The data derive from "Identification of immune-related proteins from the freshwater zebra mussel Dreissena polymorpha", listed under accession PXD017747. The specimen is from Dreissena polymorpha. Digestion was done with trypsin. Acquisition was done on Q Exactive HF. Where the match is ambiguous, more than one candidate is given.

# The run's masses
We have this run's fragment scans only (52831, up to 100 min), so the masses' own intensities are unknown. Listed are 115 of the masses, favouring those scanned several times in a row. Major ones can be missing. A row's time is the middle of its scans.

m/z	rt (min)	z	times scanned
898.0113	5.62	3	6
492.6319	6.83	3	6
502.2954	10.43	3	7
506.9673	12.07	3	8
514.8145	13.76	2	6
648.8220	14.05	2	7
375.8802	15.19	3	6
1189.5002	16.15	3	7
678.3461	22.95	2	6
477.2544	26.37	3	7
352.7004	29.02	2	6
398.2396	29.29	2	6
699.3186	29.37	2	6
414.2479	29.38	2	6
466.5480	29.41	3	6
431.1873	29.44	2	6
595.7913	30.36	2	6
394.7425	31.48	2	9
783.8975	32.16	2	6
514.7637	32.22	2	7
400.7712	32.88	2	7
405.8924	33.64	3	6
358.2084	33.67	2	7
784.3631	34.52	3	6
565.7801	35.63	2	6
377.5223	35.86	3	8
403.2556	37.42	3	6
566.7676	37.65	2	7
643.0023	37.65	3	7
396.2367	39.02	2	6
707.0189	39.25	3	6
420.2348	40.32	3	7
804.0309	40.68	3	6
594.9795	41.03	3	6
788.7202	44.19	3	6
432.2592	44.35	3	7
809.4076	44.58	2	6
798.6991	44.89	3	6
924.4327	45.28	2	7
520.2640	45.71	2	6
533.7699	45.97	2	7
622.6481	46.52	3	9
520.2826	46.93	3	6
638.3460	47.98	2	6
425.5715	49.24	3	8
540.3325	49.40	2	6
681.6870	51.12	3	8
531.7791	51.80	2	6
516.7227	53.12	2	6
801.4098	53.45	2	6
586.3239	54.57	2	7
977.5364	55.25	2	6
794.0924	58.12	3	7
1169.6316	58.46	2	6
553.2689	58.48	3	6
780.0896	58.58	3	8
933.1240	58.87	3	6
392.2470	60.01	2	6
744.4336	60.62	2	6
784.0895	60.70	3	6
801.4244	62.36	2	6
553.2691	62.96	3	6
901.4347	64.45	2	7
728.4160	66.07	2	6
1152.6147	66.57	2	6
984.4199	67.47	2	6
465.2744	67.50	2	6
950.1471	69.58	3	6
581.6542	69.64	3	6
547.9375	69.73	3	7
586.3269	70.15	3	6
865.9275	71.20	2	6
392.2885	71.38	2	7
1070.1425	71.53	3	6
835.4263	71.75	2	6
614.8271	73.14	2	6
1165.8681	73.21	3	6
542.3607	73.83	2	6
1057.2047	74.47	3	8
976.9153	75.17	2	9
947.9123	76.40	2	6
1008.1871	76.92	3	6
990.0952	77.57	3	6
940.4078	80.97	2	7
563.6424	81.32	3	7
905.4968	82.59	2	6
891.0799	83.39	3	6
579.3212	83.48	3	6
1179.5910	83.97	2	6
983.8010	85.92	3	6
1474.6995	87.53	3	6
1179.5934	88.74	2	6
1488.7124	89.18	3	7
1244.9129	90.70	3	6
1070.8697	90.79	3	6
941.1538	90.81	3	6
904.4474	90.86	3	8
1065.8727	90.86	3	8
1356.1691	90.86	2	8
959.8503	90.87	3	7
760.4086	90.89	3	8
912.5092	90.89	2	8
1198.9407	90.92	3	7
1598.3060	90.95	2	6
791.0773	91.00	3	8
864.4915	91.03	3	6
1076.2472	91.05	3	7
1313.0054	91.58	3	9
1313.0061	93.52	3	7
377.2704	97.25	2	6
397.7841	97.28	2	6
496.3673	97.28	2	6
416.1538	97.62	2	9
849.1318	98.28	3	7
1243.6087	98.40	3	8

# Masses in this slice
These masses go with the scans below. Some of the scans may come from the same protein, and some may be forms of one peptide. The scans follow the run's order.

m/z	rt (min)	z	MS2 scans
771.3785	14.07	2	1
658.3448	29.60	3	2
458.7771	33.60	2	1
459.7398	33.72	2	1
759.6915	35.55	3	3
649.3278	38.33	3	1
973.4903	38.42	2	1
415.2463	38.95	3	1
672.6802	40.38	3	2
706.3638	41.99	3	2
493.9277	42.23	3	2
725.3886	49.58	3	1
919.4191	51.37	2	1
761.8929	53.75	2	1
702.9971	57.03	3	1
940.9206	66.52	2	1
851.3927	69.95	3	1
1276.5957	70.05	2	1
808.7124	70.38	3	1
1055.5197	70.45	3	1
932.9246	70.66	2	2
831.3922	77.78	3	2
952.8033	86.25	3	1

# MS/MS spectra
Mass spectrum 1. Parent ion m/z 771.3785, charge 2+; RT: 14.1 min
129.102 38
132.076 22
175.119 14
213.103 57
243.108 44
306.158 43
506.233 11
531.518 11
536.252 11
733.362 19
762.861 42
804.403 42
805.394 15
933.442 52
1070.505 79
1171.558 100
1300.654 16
Match: NQKTHEAQVAEMR (0.99)
Protein: Myosin motor domain-containing protein (DPMN_026642, A0A9D4RDQ0)
Explained peaks: 175.119: y1; 243.108: b2; 306.158: y2; 506.233: y4; 733.362: y6; 762.861: precursor-NH3 2+; 804.403: y7; 933.442: y8; 1070.505: y9; 1171.558: y10

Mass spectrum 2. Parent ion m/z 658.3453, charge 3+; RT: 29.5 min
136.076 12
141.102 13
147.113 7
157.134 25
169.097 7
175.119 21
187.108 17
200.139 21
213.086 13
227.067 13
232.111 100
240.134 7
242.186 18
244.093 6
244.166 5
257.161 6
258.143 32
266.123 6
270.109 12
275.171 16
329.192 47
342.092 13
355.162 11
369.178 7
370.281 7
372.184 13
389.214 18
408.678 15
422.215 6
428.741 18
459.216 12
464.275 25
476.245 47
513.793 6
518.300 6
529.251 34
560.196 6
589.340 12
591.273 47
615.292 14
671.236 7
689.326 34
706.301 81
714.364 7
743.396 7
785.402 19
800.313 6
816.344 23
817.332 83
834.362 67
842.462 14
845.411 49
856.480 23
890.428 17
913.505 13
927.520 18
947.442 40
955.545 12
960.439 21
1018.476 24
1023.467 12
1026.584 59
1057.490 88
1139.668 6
Match: IKKLEEDVAIQDDSNQK (0.99)
Protein: Myosin motor domain-containing protein (DPMN_026642, A0A9D4RDQ0)
Explained peaks: 147.113: y1; 242.186: b2; 244.093: int QD; 257.161: y2-H2O; 258.143: y2-NH3; 275.171: y2; 370.281: b3; 372.184: y3-NH3; 389.214: y3; 408.678: y7-H2O 2+; 428.741: b7 2+; 459.216: y4-NH3; 476.245: y4; 513.793: b9 2+; 591.273: y5; 706.301: y6; 816.344: y7-H2O; 817.332: y7-NH3; 834.362: y7; 856.480: b7; 947.442: y8; 955.545: b8; 1018.476: y9; 1026.584: b9; 1139.668: b10

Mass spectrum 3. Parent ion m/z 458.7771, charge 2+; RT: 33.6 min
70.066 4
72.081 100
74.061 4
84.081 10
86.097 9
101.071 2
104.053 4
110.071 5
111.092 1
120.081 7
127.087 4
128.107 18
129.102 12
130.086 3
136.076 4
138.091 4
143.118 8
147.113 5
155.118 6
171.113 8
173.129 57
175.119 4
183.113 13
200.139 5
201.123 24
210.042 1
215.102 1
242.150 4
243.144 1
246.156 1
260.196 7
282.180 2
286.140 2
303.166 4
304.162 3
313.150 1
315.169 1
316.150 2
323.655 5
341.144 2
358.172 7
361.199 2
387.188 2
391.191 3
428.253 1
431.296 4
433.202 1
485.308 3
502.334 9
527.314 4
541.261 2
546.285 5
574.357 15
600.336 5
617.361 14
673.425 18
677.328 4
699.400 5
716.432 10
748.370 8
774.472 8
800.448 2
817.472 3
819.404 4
Match: VTVDAK(carb)IK (0.90)
Protein: Myosin motor domain-containing protein (DPMN_026642, A0A9D4RDQ0)
Explained peaks: 72.081: immonium V; 74.061: immonium T; 84.081: immonium K-NH3; 86.097: immonium L/I; 129.102: y1-H2O; 130.086: y1-NH3; 147.113: y1; 173.129: a2; 183.113: b2-H2O; 201.123: b2; 215.102: int VD; 243.144: int AK(carb); 260.196: y2; 282.180: b3-H2O; 286.140: int VDA; 316.150: int TVD; 358.172: int DAK(carb); 387.188: int TVDA; 431.296: y3; 485.308: y4-NH3; 502.334: y4; 600.336: y5-NH3; 617.361: y5; 699.400: y6-NH3; 716.432: y6; 800.448: y7-NH3; 817.472: y7

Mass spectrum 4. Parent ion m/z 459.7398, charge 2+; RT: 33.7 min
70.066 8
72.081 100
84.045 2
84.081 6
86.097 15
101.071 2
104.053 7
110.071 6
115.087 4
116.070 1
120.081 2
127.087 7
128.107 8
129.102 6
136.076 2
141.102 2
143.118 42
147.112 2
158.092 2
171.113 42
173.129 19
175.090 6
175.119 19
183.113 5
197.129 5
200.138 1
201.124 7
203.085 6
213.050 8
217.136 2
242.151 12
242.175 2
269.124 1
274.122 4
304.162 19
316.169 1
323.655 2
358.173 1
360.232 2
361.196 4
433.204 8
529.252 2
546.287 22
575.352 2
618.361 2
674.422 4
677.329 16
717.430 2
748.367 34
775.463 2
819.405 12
Match: VAAMLEER (0.99)
Protein: Myosin motor domain-containing protein (DPMN_026642, A0A9D4RDQ0)
Explained peaks: 72.081: immonium V; 84.045: immonium E-H2O; 86.097: immonium L/I; 104.053: immonium M; 143.118: a2; 158.092: y1-NH3; 171.113: b2; 175.090: int AM-CO; 175.119: y1; 203.085: int AM; 242.151: b3; 274.122: int AAM; 304.162: y2; 316.169: int AML; 433.204: y3; 546.287: y4; 677.329: y5; 748.367: y6; 819.405: y7

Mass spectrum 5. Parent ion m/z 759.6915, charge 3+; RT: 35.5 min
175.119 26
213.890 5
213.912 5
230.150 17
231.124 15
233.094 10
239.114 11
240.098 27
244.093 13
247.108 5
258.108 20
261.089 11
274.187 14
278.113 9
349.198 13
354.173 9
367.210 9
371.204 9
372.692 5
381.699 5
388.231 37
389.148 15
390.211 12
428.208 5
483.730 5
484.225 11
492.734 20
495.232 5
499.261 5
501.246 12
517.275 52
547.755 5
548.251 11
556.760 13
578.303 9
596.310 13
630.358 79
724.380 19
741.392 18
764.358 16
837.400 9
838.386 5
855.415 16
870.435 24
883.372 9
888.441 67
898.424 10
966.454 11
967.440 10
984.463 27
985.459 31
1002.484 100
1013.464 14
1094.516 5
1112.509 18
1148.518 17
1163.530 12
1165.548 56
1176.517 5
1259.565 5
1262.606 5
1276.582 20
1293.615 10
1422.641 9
Match: TKHTQQMEQYNEELENVR (0.99)
Protein: Myosin motor domain-containing protein (DPMN_026642, A0A9D4RDQ0)
Explained peaks: 175.119: y1; 230.150: b2; 233.094: int ME-CO; 239.114: int HT; 240.098: int EQ-H2O; 244.093: int NE; 258.108: int EQ; 261.089: int ME; 274.187: y2; 278.113: int YN; 349.198: b3-H2O; 354.173: b6-NH3 2+; 367.210: b3; 371.204: y3-NH3; 388.231: y3; 389.148: int QME; 428.208: b7 2+; 483.730: b8-H2O 2+; 484.225: b8-NH3 2+; 492.734: b8 2+; 495.232: int HTQQ; 499.261: y4-H2O; 517.275: y4; 547.755: b9-H2O 2+; 548.251: b9-NH3 2+; 556.760: b9 2+; 578.303: b5-H2O; 596.310: b5; 630.358: y5; 724.380: b6; 741.392: y6-H2O; 837.400: b7-H2O; 838.386: b7-NH3; 855.415: b7; 870.435: y7-H2O; 888.441: y7; 966.454: b8-H2O; 967.440: b8-NH3; 984.463: b8; 985.459: y8-NH3; 1002.484: y8; 1094.516: b9-H2O; 1112.509: b9; 1148.518: y9-NH3; 1165.548: y9; 1276.582: y10-NH3; 1293.615: y10; 1422.641: y11

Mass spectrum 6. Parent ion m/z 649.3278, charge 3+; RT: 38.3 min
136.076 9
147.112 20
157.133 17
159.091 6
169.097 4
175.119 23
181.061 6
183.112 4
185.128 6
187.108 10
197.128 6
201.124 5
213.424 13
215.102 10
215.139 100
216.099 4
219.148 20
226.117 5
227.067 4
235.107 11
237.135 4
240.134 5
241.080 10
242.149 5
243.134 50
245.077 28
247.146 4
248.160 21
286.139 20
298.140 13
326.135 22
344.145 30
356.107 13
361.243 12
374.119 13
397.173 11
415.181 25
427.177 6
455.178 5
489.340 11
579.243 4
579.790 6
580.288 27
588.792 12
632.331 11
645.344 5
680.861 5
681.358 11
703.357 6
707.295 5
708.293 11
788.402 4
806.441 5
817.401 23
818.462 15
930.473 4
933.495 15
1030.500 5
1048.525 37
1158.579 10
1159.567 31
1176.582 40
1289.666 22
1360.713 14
Match: LEEDVAIQDDSNQKLTK (0.99)
Protein: Myosin motor domain-containing protein (DPMN_026642, A0A9D4RDQ0)
Explained peaks: 147.112: y1; 157.133: int AI-CO; 185.128: int AI; 187.108: int DV-CO; 215.102: int DV; 215.139: a2; 227.067: int ED-H2O; 242.149: int IQ; 243.134: b2; 245.077: int ED; 248.160: y2; 286.139: int DVA; 326.135: int EDV-H2O; 344.145: int EDV; 356.107: int EED-H2O; 361.243: y3; 374.119: int EED; 415.181: int EDVA; 489.340: y4; 579.790: y10-H2O 2+; 580.288: y10-NH3 2+; 588.792: y10 2+; 645.344: y11 2+; 680.861: y12 2+; 818.462: y7; 933.495: y8; 1030.500: y9-H2O; 1048.525: y9; 1158.579: y10-H2O; 1159.567: y10-NH3; 1176.582: y10; 1289.666: y11; 1360.713: y12

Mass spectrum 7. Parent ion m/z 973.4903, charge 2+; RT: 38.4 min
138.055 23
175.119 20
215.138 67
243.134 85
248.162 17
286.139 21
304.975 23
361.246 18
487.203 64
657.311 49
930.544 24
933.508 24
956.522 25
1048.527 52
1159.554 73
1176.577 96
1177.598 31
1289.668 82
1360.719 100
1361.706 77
The same neutral mass as scan 6, in a different charge state and at about the same time. Recurring here: that scan's b2, y2, y3, y8, y9, y10, y11 and y12.
Match: LEEDVAIQDDSNQKLTK (0.99)
Protein: Myosin motor domain-containing protein (DPMN_026642, A0A9D4RDQ0)
Explained peaks: 215.138: a2; 243.134: b2; 248.162: y2; 286.139: int DVA; 361.246: y3; 487.203: b4; 657.311: b6; 933.508: y8; 1048.527: y9; 1159.554: y10-NH3; 1176.577: y10; 1289.668: y11; 1360.719: y12

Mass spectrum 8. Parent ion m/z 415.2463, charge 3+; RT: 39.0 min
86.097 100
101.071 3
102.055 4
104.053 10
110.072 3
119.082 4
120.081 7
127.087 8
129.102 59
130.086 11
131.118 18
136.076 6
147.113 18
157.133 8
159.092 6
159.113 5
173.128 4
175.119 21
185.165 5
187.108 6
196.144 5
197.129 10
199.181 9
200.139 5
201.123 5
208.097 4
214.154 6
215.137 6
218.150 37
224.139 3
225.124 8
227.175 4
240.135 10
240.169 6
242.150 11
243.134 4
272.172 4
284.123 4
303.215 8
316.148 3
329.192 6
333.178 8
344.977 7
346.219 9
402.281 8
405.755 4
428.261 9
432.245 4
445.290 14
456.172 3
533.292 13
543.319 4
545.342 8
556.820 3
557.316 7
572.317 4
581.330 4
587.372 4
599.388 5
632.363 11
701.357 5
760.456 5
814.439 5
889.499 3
Match: LQLEKVTVDAK (0.99)
Protein: Myosin motor domain-containing protein (DPMN_026642, A0A9D4RDQ0)
Explained peaks: 86.097: immonium L/I; 101.071: immonium Q; 102.055: immonium E; 129.102: y1-H2O; 130.086: y1-NH3; 147.113: y1; 200.139: y2-H2O; 201.123: y2-NH3; 214.154: a2; 215.137: int LE-CO; 218.150: y2; 224.139: b2-H2O; 225.124: b2-NH3; 242.150: b2; 243.134: int LE; 316.148: y3-NH3; 333.178: y3; 432.245: y4; 533.292: y5; 556.820: y10-H2O 2+; 557.316: y10-NH3 2+; 632.363: y6; 760.456: y7; 889.499: y8

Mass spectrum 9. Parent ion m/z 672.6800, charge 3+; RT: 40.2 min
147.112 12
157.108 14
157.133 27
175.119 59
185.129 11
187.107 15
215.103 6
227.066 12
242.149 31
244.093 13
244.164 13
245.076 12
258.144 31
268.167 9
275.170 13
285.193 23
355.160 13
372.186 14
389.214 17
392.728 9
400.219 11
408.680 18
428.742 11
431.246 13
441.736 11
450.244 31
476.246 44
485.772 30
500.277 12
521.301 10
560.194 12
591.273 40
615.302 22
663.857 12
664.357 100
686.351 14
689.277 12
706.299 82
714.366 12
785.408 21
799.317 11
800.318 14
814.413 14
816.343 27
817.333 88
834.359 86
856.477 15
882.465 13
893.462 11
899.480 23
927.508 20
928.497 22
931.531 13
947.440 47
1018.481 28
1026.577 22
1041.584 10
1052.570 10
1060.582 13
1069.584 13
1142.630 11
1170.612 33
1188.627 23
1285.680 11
Relative to scan 2, the neutral mass is about 43.00 Da heavier. Recurring here: scan 2's y2, y3, y4, y5, y6, y7, y8 and y9. Moved by the same mass, divided by the ion's charge: scan 2's b2 to 285.193, b7 to 899.480, b7 2+ to 450.244, b9 to 1069.584.
Match: IK(carb)KLEEDVAIQDDSNQK (0.85)
Protein: Myosin motor domain-containing protein (DPMN_026642, A0A9D4RDQ0)
Explained peaks: 147.112: y1; 157.133: int AI-CO; 185.129: int AI; 187.107: int DV-CO; 215.103: int DV; 227.066: int ED-H2O; 242.149: int IQ; 244.093: int QD; 245.076: int ED; 258.144: y2-NH3; 268.167: b2-NH3; 275.170: y2; 285.193: b2; 372.186: y3-NH3; 389.214: y3; 392.728: b6 2+; 408.680: y7-H2O 2+; 441.736: b7-NH3 2+; 450.244: b7 2+; 476.246: y4; 591.273: y5; 689.277: y6-NH3; 706.299: y6; 814.413: b14 2+; 816.343: y7-H2O; 817.333: y7-NH3; 834.359: y7; 882.465: b7-NH3; 899.480: b7; 947.440: y8; 1018.481: y9; 1052.570: b9-NH3; 1069.584: b9

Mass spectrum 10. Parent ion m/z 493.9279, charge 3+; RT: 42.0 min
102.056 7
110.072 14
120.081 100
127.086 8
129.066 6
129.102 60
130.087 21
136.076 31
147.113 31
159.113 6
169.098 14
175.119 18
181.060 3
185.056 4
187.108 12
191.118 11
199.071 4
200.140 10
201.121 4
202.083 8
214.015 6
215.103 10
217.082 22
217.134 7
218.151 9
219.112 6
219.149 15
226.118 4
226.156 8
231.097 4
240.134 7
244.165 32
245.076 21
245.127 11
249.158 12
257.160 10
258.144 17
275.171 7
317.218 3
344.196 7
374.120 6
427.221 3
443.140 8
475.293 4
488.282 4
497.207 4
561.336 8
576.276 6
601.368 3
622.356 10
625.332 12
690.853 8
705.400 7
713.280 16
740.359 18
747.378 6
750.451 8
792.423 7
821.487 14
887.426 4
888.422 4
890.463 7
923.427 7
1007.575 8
Match: VDEESVAKFTVQK (0.99)
Protein: Myosin motor domain-containing protein (DPMN_026642, A0A9D4RDQ0)
Explained peaks: 102.056: immonium E; 120.081: immonium F; 129.102: y1-H2O; 130.087: y1-NH3; 147.113: y1; 187.108: a2; 215.103: b2; 257.160: y2-H2O; 258.144: y2-NH3; 275.171: y2; 374.120: int DEE; 622.356: y5; 690.853: y12 2+; 750.451: y6; 821.487: y7
Probably mixed in: FADKNISGSPFVAK, 3+, precursor 494.27. Ions: 218.151: y2; 219.112: b2; 317.218: y3; 561.336: y5; 576.276: b5; 792.423: y8

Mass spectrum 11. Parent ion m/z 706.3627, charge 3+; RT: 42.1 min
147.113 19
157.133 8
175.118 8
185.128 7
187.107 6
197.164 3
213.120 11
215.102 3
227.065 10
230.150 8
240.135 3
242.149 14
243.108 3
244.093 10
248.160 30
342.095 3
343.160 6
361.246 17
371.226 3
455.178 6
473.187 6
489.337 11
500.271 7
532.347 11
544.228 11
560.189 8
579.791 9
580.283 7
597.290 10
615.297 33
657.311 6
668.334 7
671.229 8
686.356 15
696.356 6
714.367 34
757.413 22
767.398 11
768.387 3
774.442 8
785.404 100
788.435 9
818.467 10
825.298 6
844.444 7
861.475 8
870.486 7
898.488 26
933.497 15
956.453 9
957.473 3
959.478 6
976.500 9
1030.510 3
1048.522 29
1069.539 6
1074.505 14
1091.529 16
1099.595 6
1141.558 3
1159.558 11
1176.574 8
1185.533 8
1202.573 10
Compared with scan 6, this peptide measures about 171.10 Da heavier. Shared peaks include that scan's y1, y2 and y3.
Match: KLEEDVAIQDDSNQK(carb)LTK (0.90)
Protein: Myosin motor domain-containing protein (DPMN_026642, A0A9D4RDQ0)
Explained peaks: 147.113: y1; 157.133: int AI-CO; 185.128: int AI; 187.107: int DV-CO; 215.102: int DV; 230.150: y2-H2O; 242.149: int IQ; 243.108: int NQ; 244.093: int QD; 248.160: y2; 361.246: y3; 371.226: b3; 473.187: int EEDV; 500.271: b4; 532.347: y4; 597.290: b5-H2O; 615.297: b5; 696.356: b6-H2O; 714.367: b6; 757.413: y6-NH3; 767.398: b7-H2O; 774.442: y6; 785.404: b7; 844.444: y7-NH3; 861.475: y7; 870.486: a8; 898.488: b8; 959.478: y8-NH3; 976.500: y8; 1074.505: y9-NH3; 1091.529: y9; 1141.558: b10; 1202.573: y10-NH3

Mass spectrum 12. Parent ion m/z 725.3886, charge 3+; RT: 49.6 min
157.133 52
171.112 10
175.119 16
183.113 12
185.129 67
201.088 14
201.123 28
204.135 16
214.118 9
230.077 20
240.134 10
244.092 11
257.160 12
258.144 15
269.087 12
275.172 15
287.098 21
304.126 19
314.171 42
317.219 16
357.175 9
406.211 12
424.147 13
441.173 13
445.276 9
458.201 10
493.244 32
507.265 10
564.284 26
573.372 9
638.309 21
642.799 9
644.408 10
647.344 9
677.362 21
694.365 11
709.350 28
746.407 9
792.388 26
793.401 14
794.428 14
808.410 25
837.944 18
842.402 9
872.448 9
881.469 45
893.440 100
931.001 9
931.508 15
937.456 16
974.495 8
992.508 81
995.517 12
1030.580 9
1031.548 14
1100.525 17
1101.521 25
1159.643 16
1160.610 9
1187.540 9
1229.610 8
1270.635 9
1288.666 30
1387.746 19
Match: LAEVSSSLVEEEEKAKQLGK (0.99)
Protein: Myosin motor domain-containing protein (DPMN_026642, A0A9D4RDQ0)
Explained peaks: 157.133: a2; 185.129: b2; 204.135: y2; 314.171: b3; 317.219: y3; 445.276: y4; 573.372: y5; 644.408: y6; 694.365: y12 2+; 792.388: b15-H2O 2+; 794.428: y14 2+; 837.944: y15 2+; 872.448: y16-H2O 2+; 881.469: y16 2+; 931.001: y17 2+; 931.508: y17 2+ M+1; 995.517: y18 2+; 1030.580: y9; 1159.643: y10; 1288.666: y11; 1387.746: y12

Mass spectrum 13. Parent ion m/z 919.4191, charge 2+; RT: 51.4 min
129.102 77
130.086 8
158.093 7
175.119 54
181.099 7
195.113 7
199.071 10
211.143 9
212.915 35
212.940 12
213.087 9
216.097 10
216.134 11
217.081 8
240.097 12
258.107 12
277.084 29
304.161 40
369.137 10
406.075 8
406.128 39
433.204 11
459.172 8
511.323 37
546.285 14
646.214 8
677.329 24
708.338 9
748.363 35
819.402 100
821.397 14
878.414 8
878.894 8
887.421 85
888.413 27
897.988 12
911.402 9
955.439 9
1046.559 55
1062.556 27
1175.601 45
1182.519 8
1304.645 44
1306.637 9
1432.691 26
Relative to scan 4, this peptide measures about 919.36 Da heavier. The peaks in common include that scan's y1, y2, y3, y4, y5, y6 and y7.
Match: M(ox)EEQEEKVAAMLEER (0.99)
Protein: Myosin motor domain-containing protein (DPMN_026642, A0A9D4RDQ0)
Explained peaks: 158.093: y1-NH3; 175.119: y1; 213.087: b2-CH4SO; 240.097: int EQ-H2O; 258.107: int EQ; 277.084: b2; 304.161: y2; 406.128: b3; 433.204: y3; 546.285: y4; 677.329: y5; 708.338: y12-NH3 2+; 748.363: y6; 819.402: y7; 887.421: precursor-CH4SO 2+; 955.439: b8-CH4SO; 1046.559: y9; 1175.601: y10; 1304.645: y11; 1432.691: y12

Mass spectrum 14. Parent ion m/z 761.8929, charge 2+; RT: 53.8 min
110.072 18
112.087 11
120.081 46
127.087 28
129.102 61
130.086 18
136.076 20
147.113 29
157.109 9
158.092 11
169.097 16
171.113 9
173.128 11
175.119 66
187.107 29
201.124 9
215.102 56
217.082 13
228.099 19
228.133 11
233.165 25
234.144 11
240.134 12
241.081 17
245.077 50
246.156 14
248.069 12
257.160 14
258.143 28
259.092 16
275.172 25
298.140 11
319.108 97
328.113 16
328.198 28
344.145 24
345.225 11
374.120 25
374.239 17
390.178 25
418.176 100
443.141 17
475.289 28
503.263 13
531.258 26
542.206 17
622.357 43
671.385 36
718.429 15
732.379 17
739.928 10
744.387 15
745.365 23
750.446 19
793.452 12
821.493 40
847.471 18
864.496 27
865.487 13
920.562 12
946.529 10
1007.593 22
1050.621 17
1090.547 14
Match: unidentified

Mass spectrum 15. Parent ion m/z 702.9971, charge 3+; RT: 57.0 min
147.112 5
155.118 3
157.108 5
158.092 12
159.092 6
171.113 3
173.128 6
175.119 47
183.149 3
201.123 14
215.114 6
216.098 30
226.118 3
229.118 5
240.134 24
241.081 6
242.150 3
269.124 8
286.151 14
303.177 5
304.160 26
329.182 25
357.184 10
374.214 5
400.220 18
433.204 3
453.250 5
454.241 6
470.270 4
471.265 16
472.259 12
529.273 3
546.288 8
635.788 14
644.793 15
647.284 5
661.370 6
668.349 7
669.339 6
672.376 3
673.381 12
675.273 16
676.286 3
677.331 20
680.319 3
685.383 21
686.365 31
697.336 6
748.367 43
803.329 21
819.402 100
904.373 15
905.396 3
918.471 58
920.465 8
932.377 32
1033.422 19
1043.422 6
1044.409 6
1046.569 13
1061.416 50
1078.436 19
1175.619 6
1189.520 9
Against scan 4, the neutral mass is about 1188.50 Da heavier. Shared peaks include scan 4's y1, y2, y3, y4, y5, y6 and y7.
Match: ERMEEQEEKVAAMLEER (0.99)
Protein: Myosin motor domain-containing protein (DPMN_026642, A0A9D4RDQ0)
Explained peaks: 157.108: y1-H2O; 158.092: y1-NH3; 171.113: int VA; 175.119: y1; 242.150: int VAA; 269.124: b2-NH3; 286.151: b2; 304.160: y2; 433.204: y3; 546.288: y4; 635.788: b10-H2O 2+; 644.793: b10 2+; 647.284: a5; 675.273: b5; 677.331: y5; 680.319: b11 2+; 748.367: y6; 803.329: b6; 819.402: y7; 918.471: y8; 932.377: b7; 1033.422: a8; 1043.422: b8-H2O; 1044.409: b8-NH3; 1046.569: y9; 1061.416: b8; 1175.619: y10; 1189.520: b9

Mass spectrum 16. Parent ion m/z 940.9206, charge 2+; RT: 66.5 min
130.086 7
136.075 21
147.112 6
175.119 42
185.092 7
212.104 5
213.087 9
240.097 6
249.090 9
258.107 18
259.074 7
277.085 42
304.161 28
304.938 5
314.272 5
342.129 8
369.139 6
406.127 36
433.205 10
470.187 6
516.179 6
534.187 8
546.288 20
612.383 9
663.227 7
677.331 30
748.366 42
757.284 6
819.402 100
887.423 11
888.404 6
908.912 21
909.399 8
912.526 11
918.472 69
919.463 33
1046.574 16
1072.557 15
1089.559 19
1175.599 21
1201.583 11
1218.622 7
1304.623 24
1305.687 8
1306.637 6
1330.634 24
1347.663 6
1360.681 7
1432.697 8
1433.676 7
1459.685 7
Relative to scan 13, the neutral mass is about 43.00 Da heavier. Shared peaks include that scan's b3, y1, y2, y3, y4, y5, y6 and y7. Shifted by that mass: that scan's y10 to 1218.622, y11 to 1347.663.
Match: M(ox)EEQEEK(carb)VAAMLEER (0.90)
Protein: Myosin motor domain-containing protein (DPMN_026642, A0A9D4RDQ0)
Explained peaks: 175.119: y1; 213.087: b2-CH4SO; 240.097: int EQ-H2O; 249.090: a2; 258.107: int EQ; 259.074: b2-H2O; 277.085: b2; 304.161: y2; 342.129: b3-CH4SO; 406.127: b3; 433.205: y3; 470.187: b4-CH4SO; 516.179: b4-H2O; 534.187: b4; 546.288: y4; 663.227: b5; 677.331: y5; 748.366: y6; 819.402: y7; 918.472: y8; 1072.557: y9-NH3; 1201.583: y10-NH3; 1218.622: y10; 1330.634: y11-NH3; 1347.663: y11

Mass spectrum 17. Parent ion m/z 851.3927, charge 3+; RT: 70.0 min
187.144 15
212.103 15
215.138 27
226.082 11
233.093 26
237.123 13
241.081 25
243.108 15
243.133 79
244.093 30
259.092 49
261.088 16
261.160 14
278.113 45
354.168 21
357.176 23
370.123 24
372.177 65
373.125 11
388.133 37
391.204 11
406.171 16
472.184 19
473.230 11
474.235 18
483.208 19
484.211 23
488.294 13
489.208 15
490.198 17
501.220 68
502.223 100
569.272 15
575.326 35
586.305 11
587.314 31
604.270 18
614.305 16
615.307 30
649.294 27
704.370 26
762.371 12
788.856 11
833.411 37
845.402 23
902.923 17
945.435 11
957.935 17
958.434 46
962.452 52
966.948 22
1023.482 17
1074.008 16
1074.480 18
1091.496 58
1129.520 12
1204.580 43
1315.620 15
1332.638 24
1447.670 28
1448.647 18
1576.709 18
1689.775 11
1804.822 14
Match: YNQTIQDLEDQLEEEESGRQK (0.99)
Protein: Myosin motor domain-containing protein (DPMN_026642, A0A9D4RDQ0)
Explained peaks: 187.144: int TI-CO; 215.138: int TI; 241.081: int EE-H2O; 243.108: int NQ; 243.133: int LE; 244.093: int QD; 259.092: int EE; 261.088: b2-NH3; 278.113: b2; 354.168: int LEE-H2O; 357.176: int IQD; 370.123: int EEE-H2O; 372.177: int LEE; 388.133: int EEE; 406.171: b3; 488.294: y4; 489.208: b4-H2O; 490.198: b4-NH3; 501.220: int LEEE; 575.326: y5; 704.370: y6; 788.856: y13 2+; 833.411: y7; 845.402: y14 2+; 902.923: y15 2+; 945.435: y8-NH3; 957.935: y16-H2O 2+; 958.434: y16-NH3 2+; 962.452: y8; 966.948: y16 2+; 1023.482: y17 2+; 1074.008: y18 2+; 1074.480: y9-NH3; 1091.496: y9; 1129.520: y19-NH3 2+; 1204.580: y10; 1315.620: y11-NH3; 1332.638: y11; 1447.670: y12; 1576.709: y13; 1689.775: y14; 1804.822: y15

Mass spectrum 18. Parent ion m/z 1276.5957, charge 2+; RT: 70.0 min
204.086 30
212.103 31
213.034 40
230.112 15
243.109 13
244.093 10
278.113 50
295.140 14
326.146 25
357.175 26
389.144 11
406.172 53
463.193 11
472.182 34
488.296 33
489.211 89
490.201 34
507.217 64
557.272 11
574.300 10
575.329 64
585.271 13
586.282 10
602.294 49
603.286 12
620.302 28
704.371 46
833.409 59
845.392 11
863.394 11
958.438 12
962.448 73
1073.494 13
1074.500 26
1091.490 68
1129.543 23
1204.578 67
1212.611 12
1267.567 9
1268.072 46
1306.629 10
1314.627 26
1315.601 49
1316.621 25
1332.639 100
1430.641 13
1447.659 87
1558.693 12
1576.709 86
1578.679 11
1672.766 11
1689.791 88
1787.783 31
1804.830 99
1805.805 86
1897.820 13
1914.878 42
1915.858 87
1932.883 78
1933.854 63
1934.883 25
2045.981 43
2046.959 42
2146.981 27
The same neutral mass as scan 17, in a different charge state and at about the same time. Shared peaks include that scan's y9, y10, y11, y12, y13, y14, y14 2+ and y15.
Match: YNQTIQDLEDQLEEEESGRQK (0.99)
Protein: Myosin motor domain-containing protein (DPMN_026642, A0A9D4RDQ0)
Explained peaks: 212.103: int QT-H2O; 230.112: int QT; 243.109: int NQ; 244.093: int QD; 278.113: b2; 357.175: int IQD; 389.144: b3-NH3; 406.172: b3; 488.296: y4; 489.211: b4-H2O; 490.201: b4-NH3; 507.217: b4; 575.329: y5; 602.294: b5-H2O; 603.286: b5-NH3; 620.302: b5; 704.371: y6; 833.409: y7; 845.392: y14 2+; 863.394: b7; 958.438: y16-NH3 2+; 962.448: y8; 1073.494: y9-H2O; 1091.490: y9; 1129.543: y19-NH3 2+; 1204.578: y10; 1267.567: precursor-H2O 2+; 1268.072: precursor-NH3 2+; 1314.627: y11-H2O; 1315.601: y11-NH3; 1332.639: y11; 1430.641: y12-NH3; 1447.659: y12; 1558.693: y13-H2O; 1576.709: y13; 1672.766: y14-NH3; 1689.791: y14; 1787.783: y15-NH3; 1804.830: y15; 1914.878: y16-H2O; 1915.858: y16-NH3; 1932.883: y16; 2045.981: y17; 2146.981: y18

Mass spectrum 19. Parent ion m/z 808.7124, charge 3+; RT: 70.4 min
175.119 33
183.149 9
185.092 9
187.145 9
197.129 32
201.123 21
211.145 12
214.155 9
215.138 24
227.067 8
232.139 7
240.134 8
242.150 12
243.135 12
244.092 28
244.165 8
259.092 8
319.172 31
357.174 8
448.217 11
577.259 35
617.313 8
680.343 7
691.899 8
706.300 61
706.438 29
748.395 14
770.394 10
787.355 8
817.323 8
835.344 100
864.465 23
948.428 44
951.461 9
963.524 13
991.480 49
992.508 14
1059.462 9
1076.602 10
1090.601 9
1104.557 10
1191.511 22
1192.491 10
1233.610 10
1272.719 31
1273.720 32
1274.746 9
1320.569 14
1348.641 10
Match: KYNQTIQDLEDQLEEEESGR (0.99)
Protein: Myosin motor domain-containing protein (DPMN_026642, A0A9D4RDQ0)
Explained peaks: 175.119: y1; 187.145: int TI-CO; 197.129: int TI-H2O; 214.155: int IQ-CO; 215.138: int TI; 232.139: y2; 242.150: int IQ; 243.135: int LE; 244.092: int QD; 259.092: int EE; 319.172: y3; 357.174: int IQD; 448.217: y4; 577.259: y5; 617.313: b10 2+; 706.300: y6; 748.395: b6; 817.323: y7-H2O; 835.344: y7; 948.428: y8; 991.480: b8; 1059.462: y9-NH3; 1104.557: b9; 1191.511: y10; 1233.610: b10; 1320.569: y11; 1348.641: b11

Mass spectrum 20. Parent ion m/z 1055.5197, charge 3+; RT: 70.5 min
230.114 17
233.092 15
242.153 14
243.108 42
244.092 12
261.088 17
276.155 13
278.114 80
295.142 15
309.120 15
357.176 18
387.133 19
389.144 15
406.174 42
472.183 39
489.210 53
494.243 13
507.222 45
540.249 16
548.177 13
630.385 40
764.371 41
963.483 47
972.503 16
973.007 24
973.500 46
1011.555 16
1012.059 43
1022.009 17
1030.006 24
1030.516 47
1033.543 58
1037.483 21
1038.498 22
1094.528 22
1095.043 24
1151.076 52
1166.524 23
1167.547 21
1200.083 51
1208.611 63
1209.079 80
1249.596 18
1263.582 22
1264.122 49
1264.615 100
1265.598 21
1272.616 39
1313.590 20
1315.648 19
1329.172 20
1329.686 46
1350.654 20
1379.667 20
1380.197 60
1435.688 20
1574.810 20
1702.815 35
Match: YNQTIQDLEDQLEEEESGRQKLQLEK selected as M+1 (0.90)
Protein: Myosin motor domain-containing protein (DPMN_026642, A0A9D4RDQ0)
Explained peaks: 261.088: b2-NH3; 276.155: y2; 278.114: b2; 357.176: int IQD; 389.144: b3-NH3; 406.174: b3; 489.210: b4-H2O; 507.222: b4; 630.385: y5; 963.483: y16-H2O 2+; 972.503: y16 2+; 973.007: y16 2+ M+1; 973.500: y16 2+ M+2; 1030.006: y17 2+; 1030.516: y17 2+ M+1; 1094.528: y18 2+; 1151.076: y19 2+; 1200.083: y20-NH3 2+; 1208.611: y20 2+; 1264.122: y21-NH3 2+; 1264.615: y21-NH3 2+ M+1; 1272.616: y21 2+; 1329.172: y22 2+; 1329.686: y22 2+ M+1; 1379.667: y23 2+; 1435.688: b24-H2O 2+

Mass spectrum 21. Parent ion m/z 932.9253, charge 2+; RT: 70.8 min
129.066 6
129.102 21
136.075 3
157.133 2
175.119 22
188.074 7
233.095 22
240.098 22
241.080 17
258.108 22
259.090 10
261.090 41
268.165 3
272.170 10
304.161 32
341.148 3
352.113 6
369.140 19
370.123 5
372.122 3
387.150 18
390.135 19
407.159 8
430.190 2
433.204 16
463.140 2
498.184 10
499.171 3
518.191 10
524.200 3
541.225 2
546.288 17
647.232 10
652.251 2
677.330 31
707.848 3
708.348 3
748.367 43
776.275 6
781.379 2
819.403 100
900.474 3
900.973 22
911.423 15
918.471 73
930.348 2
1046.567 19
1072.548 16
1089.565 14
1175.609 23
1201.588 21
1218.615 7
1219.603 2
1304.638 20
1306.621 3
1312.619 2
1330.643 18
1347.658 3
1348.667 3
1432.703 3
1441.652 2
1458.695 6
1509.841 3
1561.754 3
Relative to scan 16, this peptide measures about 15.99 Da lighter. The peaks in common include that scan's y3, y4, y5, y6, y7, y8, y10 and y11. Shifted by that mass: scan 16's b2 to 261.090, b3 to 390.135, b4 to 518.191, b5 to 647.232.
Match: MEEQEEK(carb)VAAMLEER (0.90)
Protein: Myosin motor domain-containing protein (DPMN_026642, A0A9D4RDQ0)
Explained peaks: 175.119: y1; 233.095: a2; 240.098: int EQ-H2O; 258.108: int EQ; 261.090: b2; 304.161: y2; 369.140: int EEQ-H2O; 372.122: b3-H2O; 387.150: int EEQ; 390.135: b3; 430.190: int EEK(carb); 433.204: y3; 518.191: b4; 546.288: y4; 647.232: b5; 677.330: y5; 748.367: y6; 776.275: b6; 819.403: y7; 918.471: y8; 930.348: b7-NH3; 1072.548: y9-NH3; 1089.565: y9; 1201.588: y10-NH3; 1218.615: y10; 1347.658: y11; 1348.667: y11 M+1; 1458.695: y12-NH3

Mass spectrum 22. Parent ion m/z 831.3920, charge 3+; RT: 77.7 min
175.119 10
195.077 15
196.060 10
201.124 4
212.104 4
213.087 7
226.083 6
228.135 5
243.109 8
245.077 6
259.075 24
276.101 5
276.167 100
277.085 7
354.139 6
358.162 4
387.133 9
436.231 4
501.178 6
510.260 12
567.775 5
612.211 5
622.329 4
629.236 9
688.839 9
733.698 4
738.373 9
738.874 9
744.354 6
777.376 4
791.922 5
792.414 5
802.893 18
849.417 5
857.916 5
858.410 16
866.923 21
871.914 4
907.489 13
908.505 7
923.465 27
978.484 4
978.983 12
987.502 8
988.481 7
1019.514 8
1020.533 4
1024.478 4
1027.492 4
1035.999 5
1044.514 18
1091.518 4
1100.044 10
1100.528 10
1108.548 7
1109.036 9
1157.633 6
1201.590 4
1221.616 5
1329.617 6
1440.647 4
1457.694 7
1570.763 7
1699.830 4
Match: EM(ox)QNQLQEVLEDLETERDTR (0.99)
Protein: Myosin motor domain-containing protein (DPMN_026642, A0A9D4RDQ0)
Explained peaks: 175.119: y1; 213.087: b2-CH4SO; 243.109: int QN; 245.077: int ED; 259.075: b2-H2O; 276.101: int M(ox)Q; 276.167: y2; 277.085: b2; 358.162: int LED; 387.133: b3-H2O; 501.178: b4-H2O; 510.260: y8 2+; 567.775: y9 2+; 629.236: b5-H2O; 688.839: y11 2+; 738.373: y12 2+; 738.874: y12 2+ M+1; 777.376: y6; 802.893: y13 2+; 857.916: y14-H2O 2+; 858.410: y14-NH3 2+; 866.923: y14 2+; 923.465: y15 2+; 978.484: y16-H2O 2+; 978.983: y16-NH3 2+; 987.502: y16 2+; 1019.514: y8; 1035.999: y17-NH3 2+; 1044.514: y17 2+; 1100.044: y18-NH3 2+; 1108.548: y18 2+

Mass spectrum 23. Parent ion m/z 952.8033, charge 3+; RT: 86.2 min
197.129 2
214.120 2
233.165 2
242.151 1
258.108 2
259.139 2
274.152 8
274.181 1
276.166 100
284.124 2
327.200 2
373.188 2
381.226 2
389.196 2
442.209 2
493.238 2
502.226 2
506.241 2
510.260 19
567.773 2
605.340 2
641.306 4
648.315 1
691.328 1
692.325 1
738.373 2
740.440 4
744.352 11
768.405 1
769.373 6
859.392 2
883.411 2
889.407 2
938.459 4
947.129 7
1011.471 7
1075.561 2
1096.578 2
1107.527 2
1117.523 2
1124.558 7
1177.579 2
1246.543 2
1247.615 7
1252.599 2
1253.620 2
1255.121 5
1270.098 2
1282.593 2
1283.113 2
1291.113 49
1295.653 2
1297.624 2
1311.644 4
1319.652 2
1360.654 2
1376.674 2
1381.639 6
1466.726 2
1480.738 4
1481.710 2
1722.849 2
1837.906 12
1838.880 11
Against scan 22, the neutral mass is about 364.23 Da heavier. Shared peaks include that scan's y2, y9 2+ and y12 2+. Shifted by that mass: that scan's b2 to 641.306 (b5 here).
Match: (pyro)-QLREMQNQLQEVLEDLETERDTR (0.90)
Protein: Myosin motor domain-containing protein (DPMN_026642, A0A9D4RDQ0)
Explained peaks: 197.129: a2; 242.151: int QL; 258.108: int QE; 259.139: y2-NH3; 274.152: y4 2+; 276.166: y2; 373.188: y3-H2O; 381.226: b3; 389.196: y6 2+; 442.209: b7 2+; 493.238: b4-NH3; 502.226: int TERD; 506.241: b8 2+; 510.260: b4; 567.773: y9 2+; 641.306: b5; 691.328: b11 2+; 738.373: y12 2+; 769.373: b6; 883.411: b7; 889.407: y7-NH3; 947.129: precursor-NH3 3+; 1011.471: b8; 1107.527: b9-NH3; 1117.523: y9-NH3; 1124.558: b9; 1246.543: y10-NH3; 1252.599: b10; 1282.593: b21-NH3 2+; 1291.113: b21 2+; 1376.674: y11; 1381.639: b11; 1480.738: b12; 1722.849: b14; 1837.906: b15

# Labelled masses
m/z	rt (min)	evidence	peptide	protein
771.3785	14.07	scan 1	NQKTHEAQVAEMR	Myosin motor domain-containing protein (A0A9D4RDQ0)
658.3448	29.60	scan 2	IKKLEEDVAIQDDSNQK	Myosin motor domain-containing protein (A0A9D4RDQ0)
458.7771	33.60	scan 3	VTVDAK(carb)IK	Myosin motor domain-containing protein (A0A9D4RDQ0)
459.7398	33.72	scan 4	VAAMLEER	Myosin motor domain-containing protein (A0A9D4RDQ0)
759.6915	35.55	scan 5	TKHTQQMEQYNEELENVR	Myosin motor domain-containing protein (A0A9D4RDQ0)
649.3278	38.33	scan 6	LEEDVAIQDDSNQKLTK	Myosin motor domain-containing protein (A0A9D4RDQ0)
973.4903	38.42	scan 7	LEEDVAIQDDSNQKLTK	Myosin motor domain-containing protein (A0A9D4RDQ0)
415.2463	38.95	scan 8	LQLEKVTVDAK	Myosin motor domain-containing protein (A0A9D4RDQ0)
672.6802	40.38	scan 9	IK(carb)KLEEDVAIQDDSNQK	Myosin motor domain-containing protein (A0A9D4RDQ0)
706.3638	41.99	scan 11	KLEEDVAIQDDSNQK(carb)LTK	Myosin motor domain-containing protein (A0A9D4RDQ0)
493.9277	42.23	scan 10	VDEESVAKFTVQK	Myosin motor domain-containing protein (A0A9D4RDQ0)
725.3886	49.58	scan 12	LAEVSSSLVEEEEKAKQLGK	Myosin motor domain-containing protein (A0A9D4RDQ0)
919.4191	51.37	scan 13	M(ox)EEQEEKVAAMLEER	Myosin motor domain-containing protein (A0A9D4RDQ0)
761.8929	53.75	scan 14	unlabelled	-
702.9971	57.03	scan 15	ERMEEQEEKVAAMLEER	Myosin motor domain-containing protein (A0A9D4RDQ0)
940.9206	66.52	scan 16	M(ox)EEQEEK(carb)VAAMLEER	Myosin motor domain-containing protein (A0A9D4RDQ0)
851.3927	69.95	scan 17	YNQTIQDLEDQLEEEESGRQK	Myosin motor domain-containing protein (A0A9D4RDQ0)
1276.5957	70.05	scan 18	YNQTIQDLEDQLEEEESGRQK	Myosin motor domain-containing protein (A0A9D4RDQ0)
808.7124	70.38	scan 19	KYNQTIQDLEDQLEEEESGR	Myosin motor domain-containing protein (A0A9D4RDQ0)
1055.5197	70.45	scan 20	YNQTIQDLEDQLEEEESGRQKLQLEK selected as M+1	Myosin motor domain-containing protein (A0A9D4RDQ0)
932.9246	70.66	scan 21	MEEQEEK(carb)VAAMLEER	Myosin motor domain-containing protein (A0A9D4RDQ0)
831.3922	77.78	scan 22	EM(ox)QNQLQEVLEDLETERDTR	Myosin motor domain-containing protein (A0A9D4RDQ0)
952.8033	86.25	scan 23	(pyro)-QLREMQNQLQEVLEDLETERDTR	Myosin motor domain-containing protein (A0A9D4RDQ0)

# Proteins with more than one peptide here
- Scans 1, 2, 3, 4, 5, 6, 7, 8, 9, 10, 11, 12, 13, 15, 16, 17, 18, 19, 20, 21, 22 and 23: 17 peptides of Myosin motor domain-containing protein (DPMN_026642, A0A9D4RDQ0). These scans cover residues 822-838, 840-892, 901-920, 992-1027 and 1079-1109 of its 1856 residues.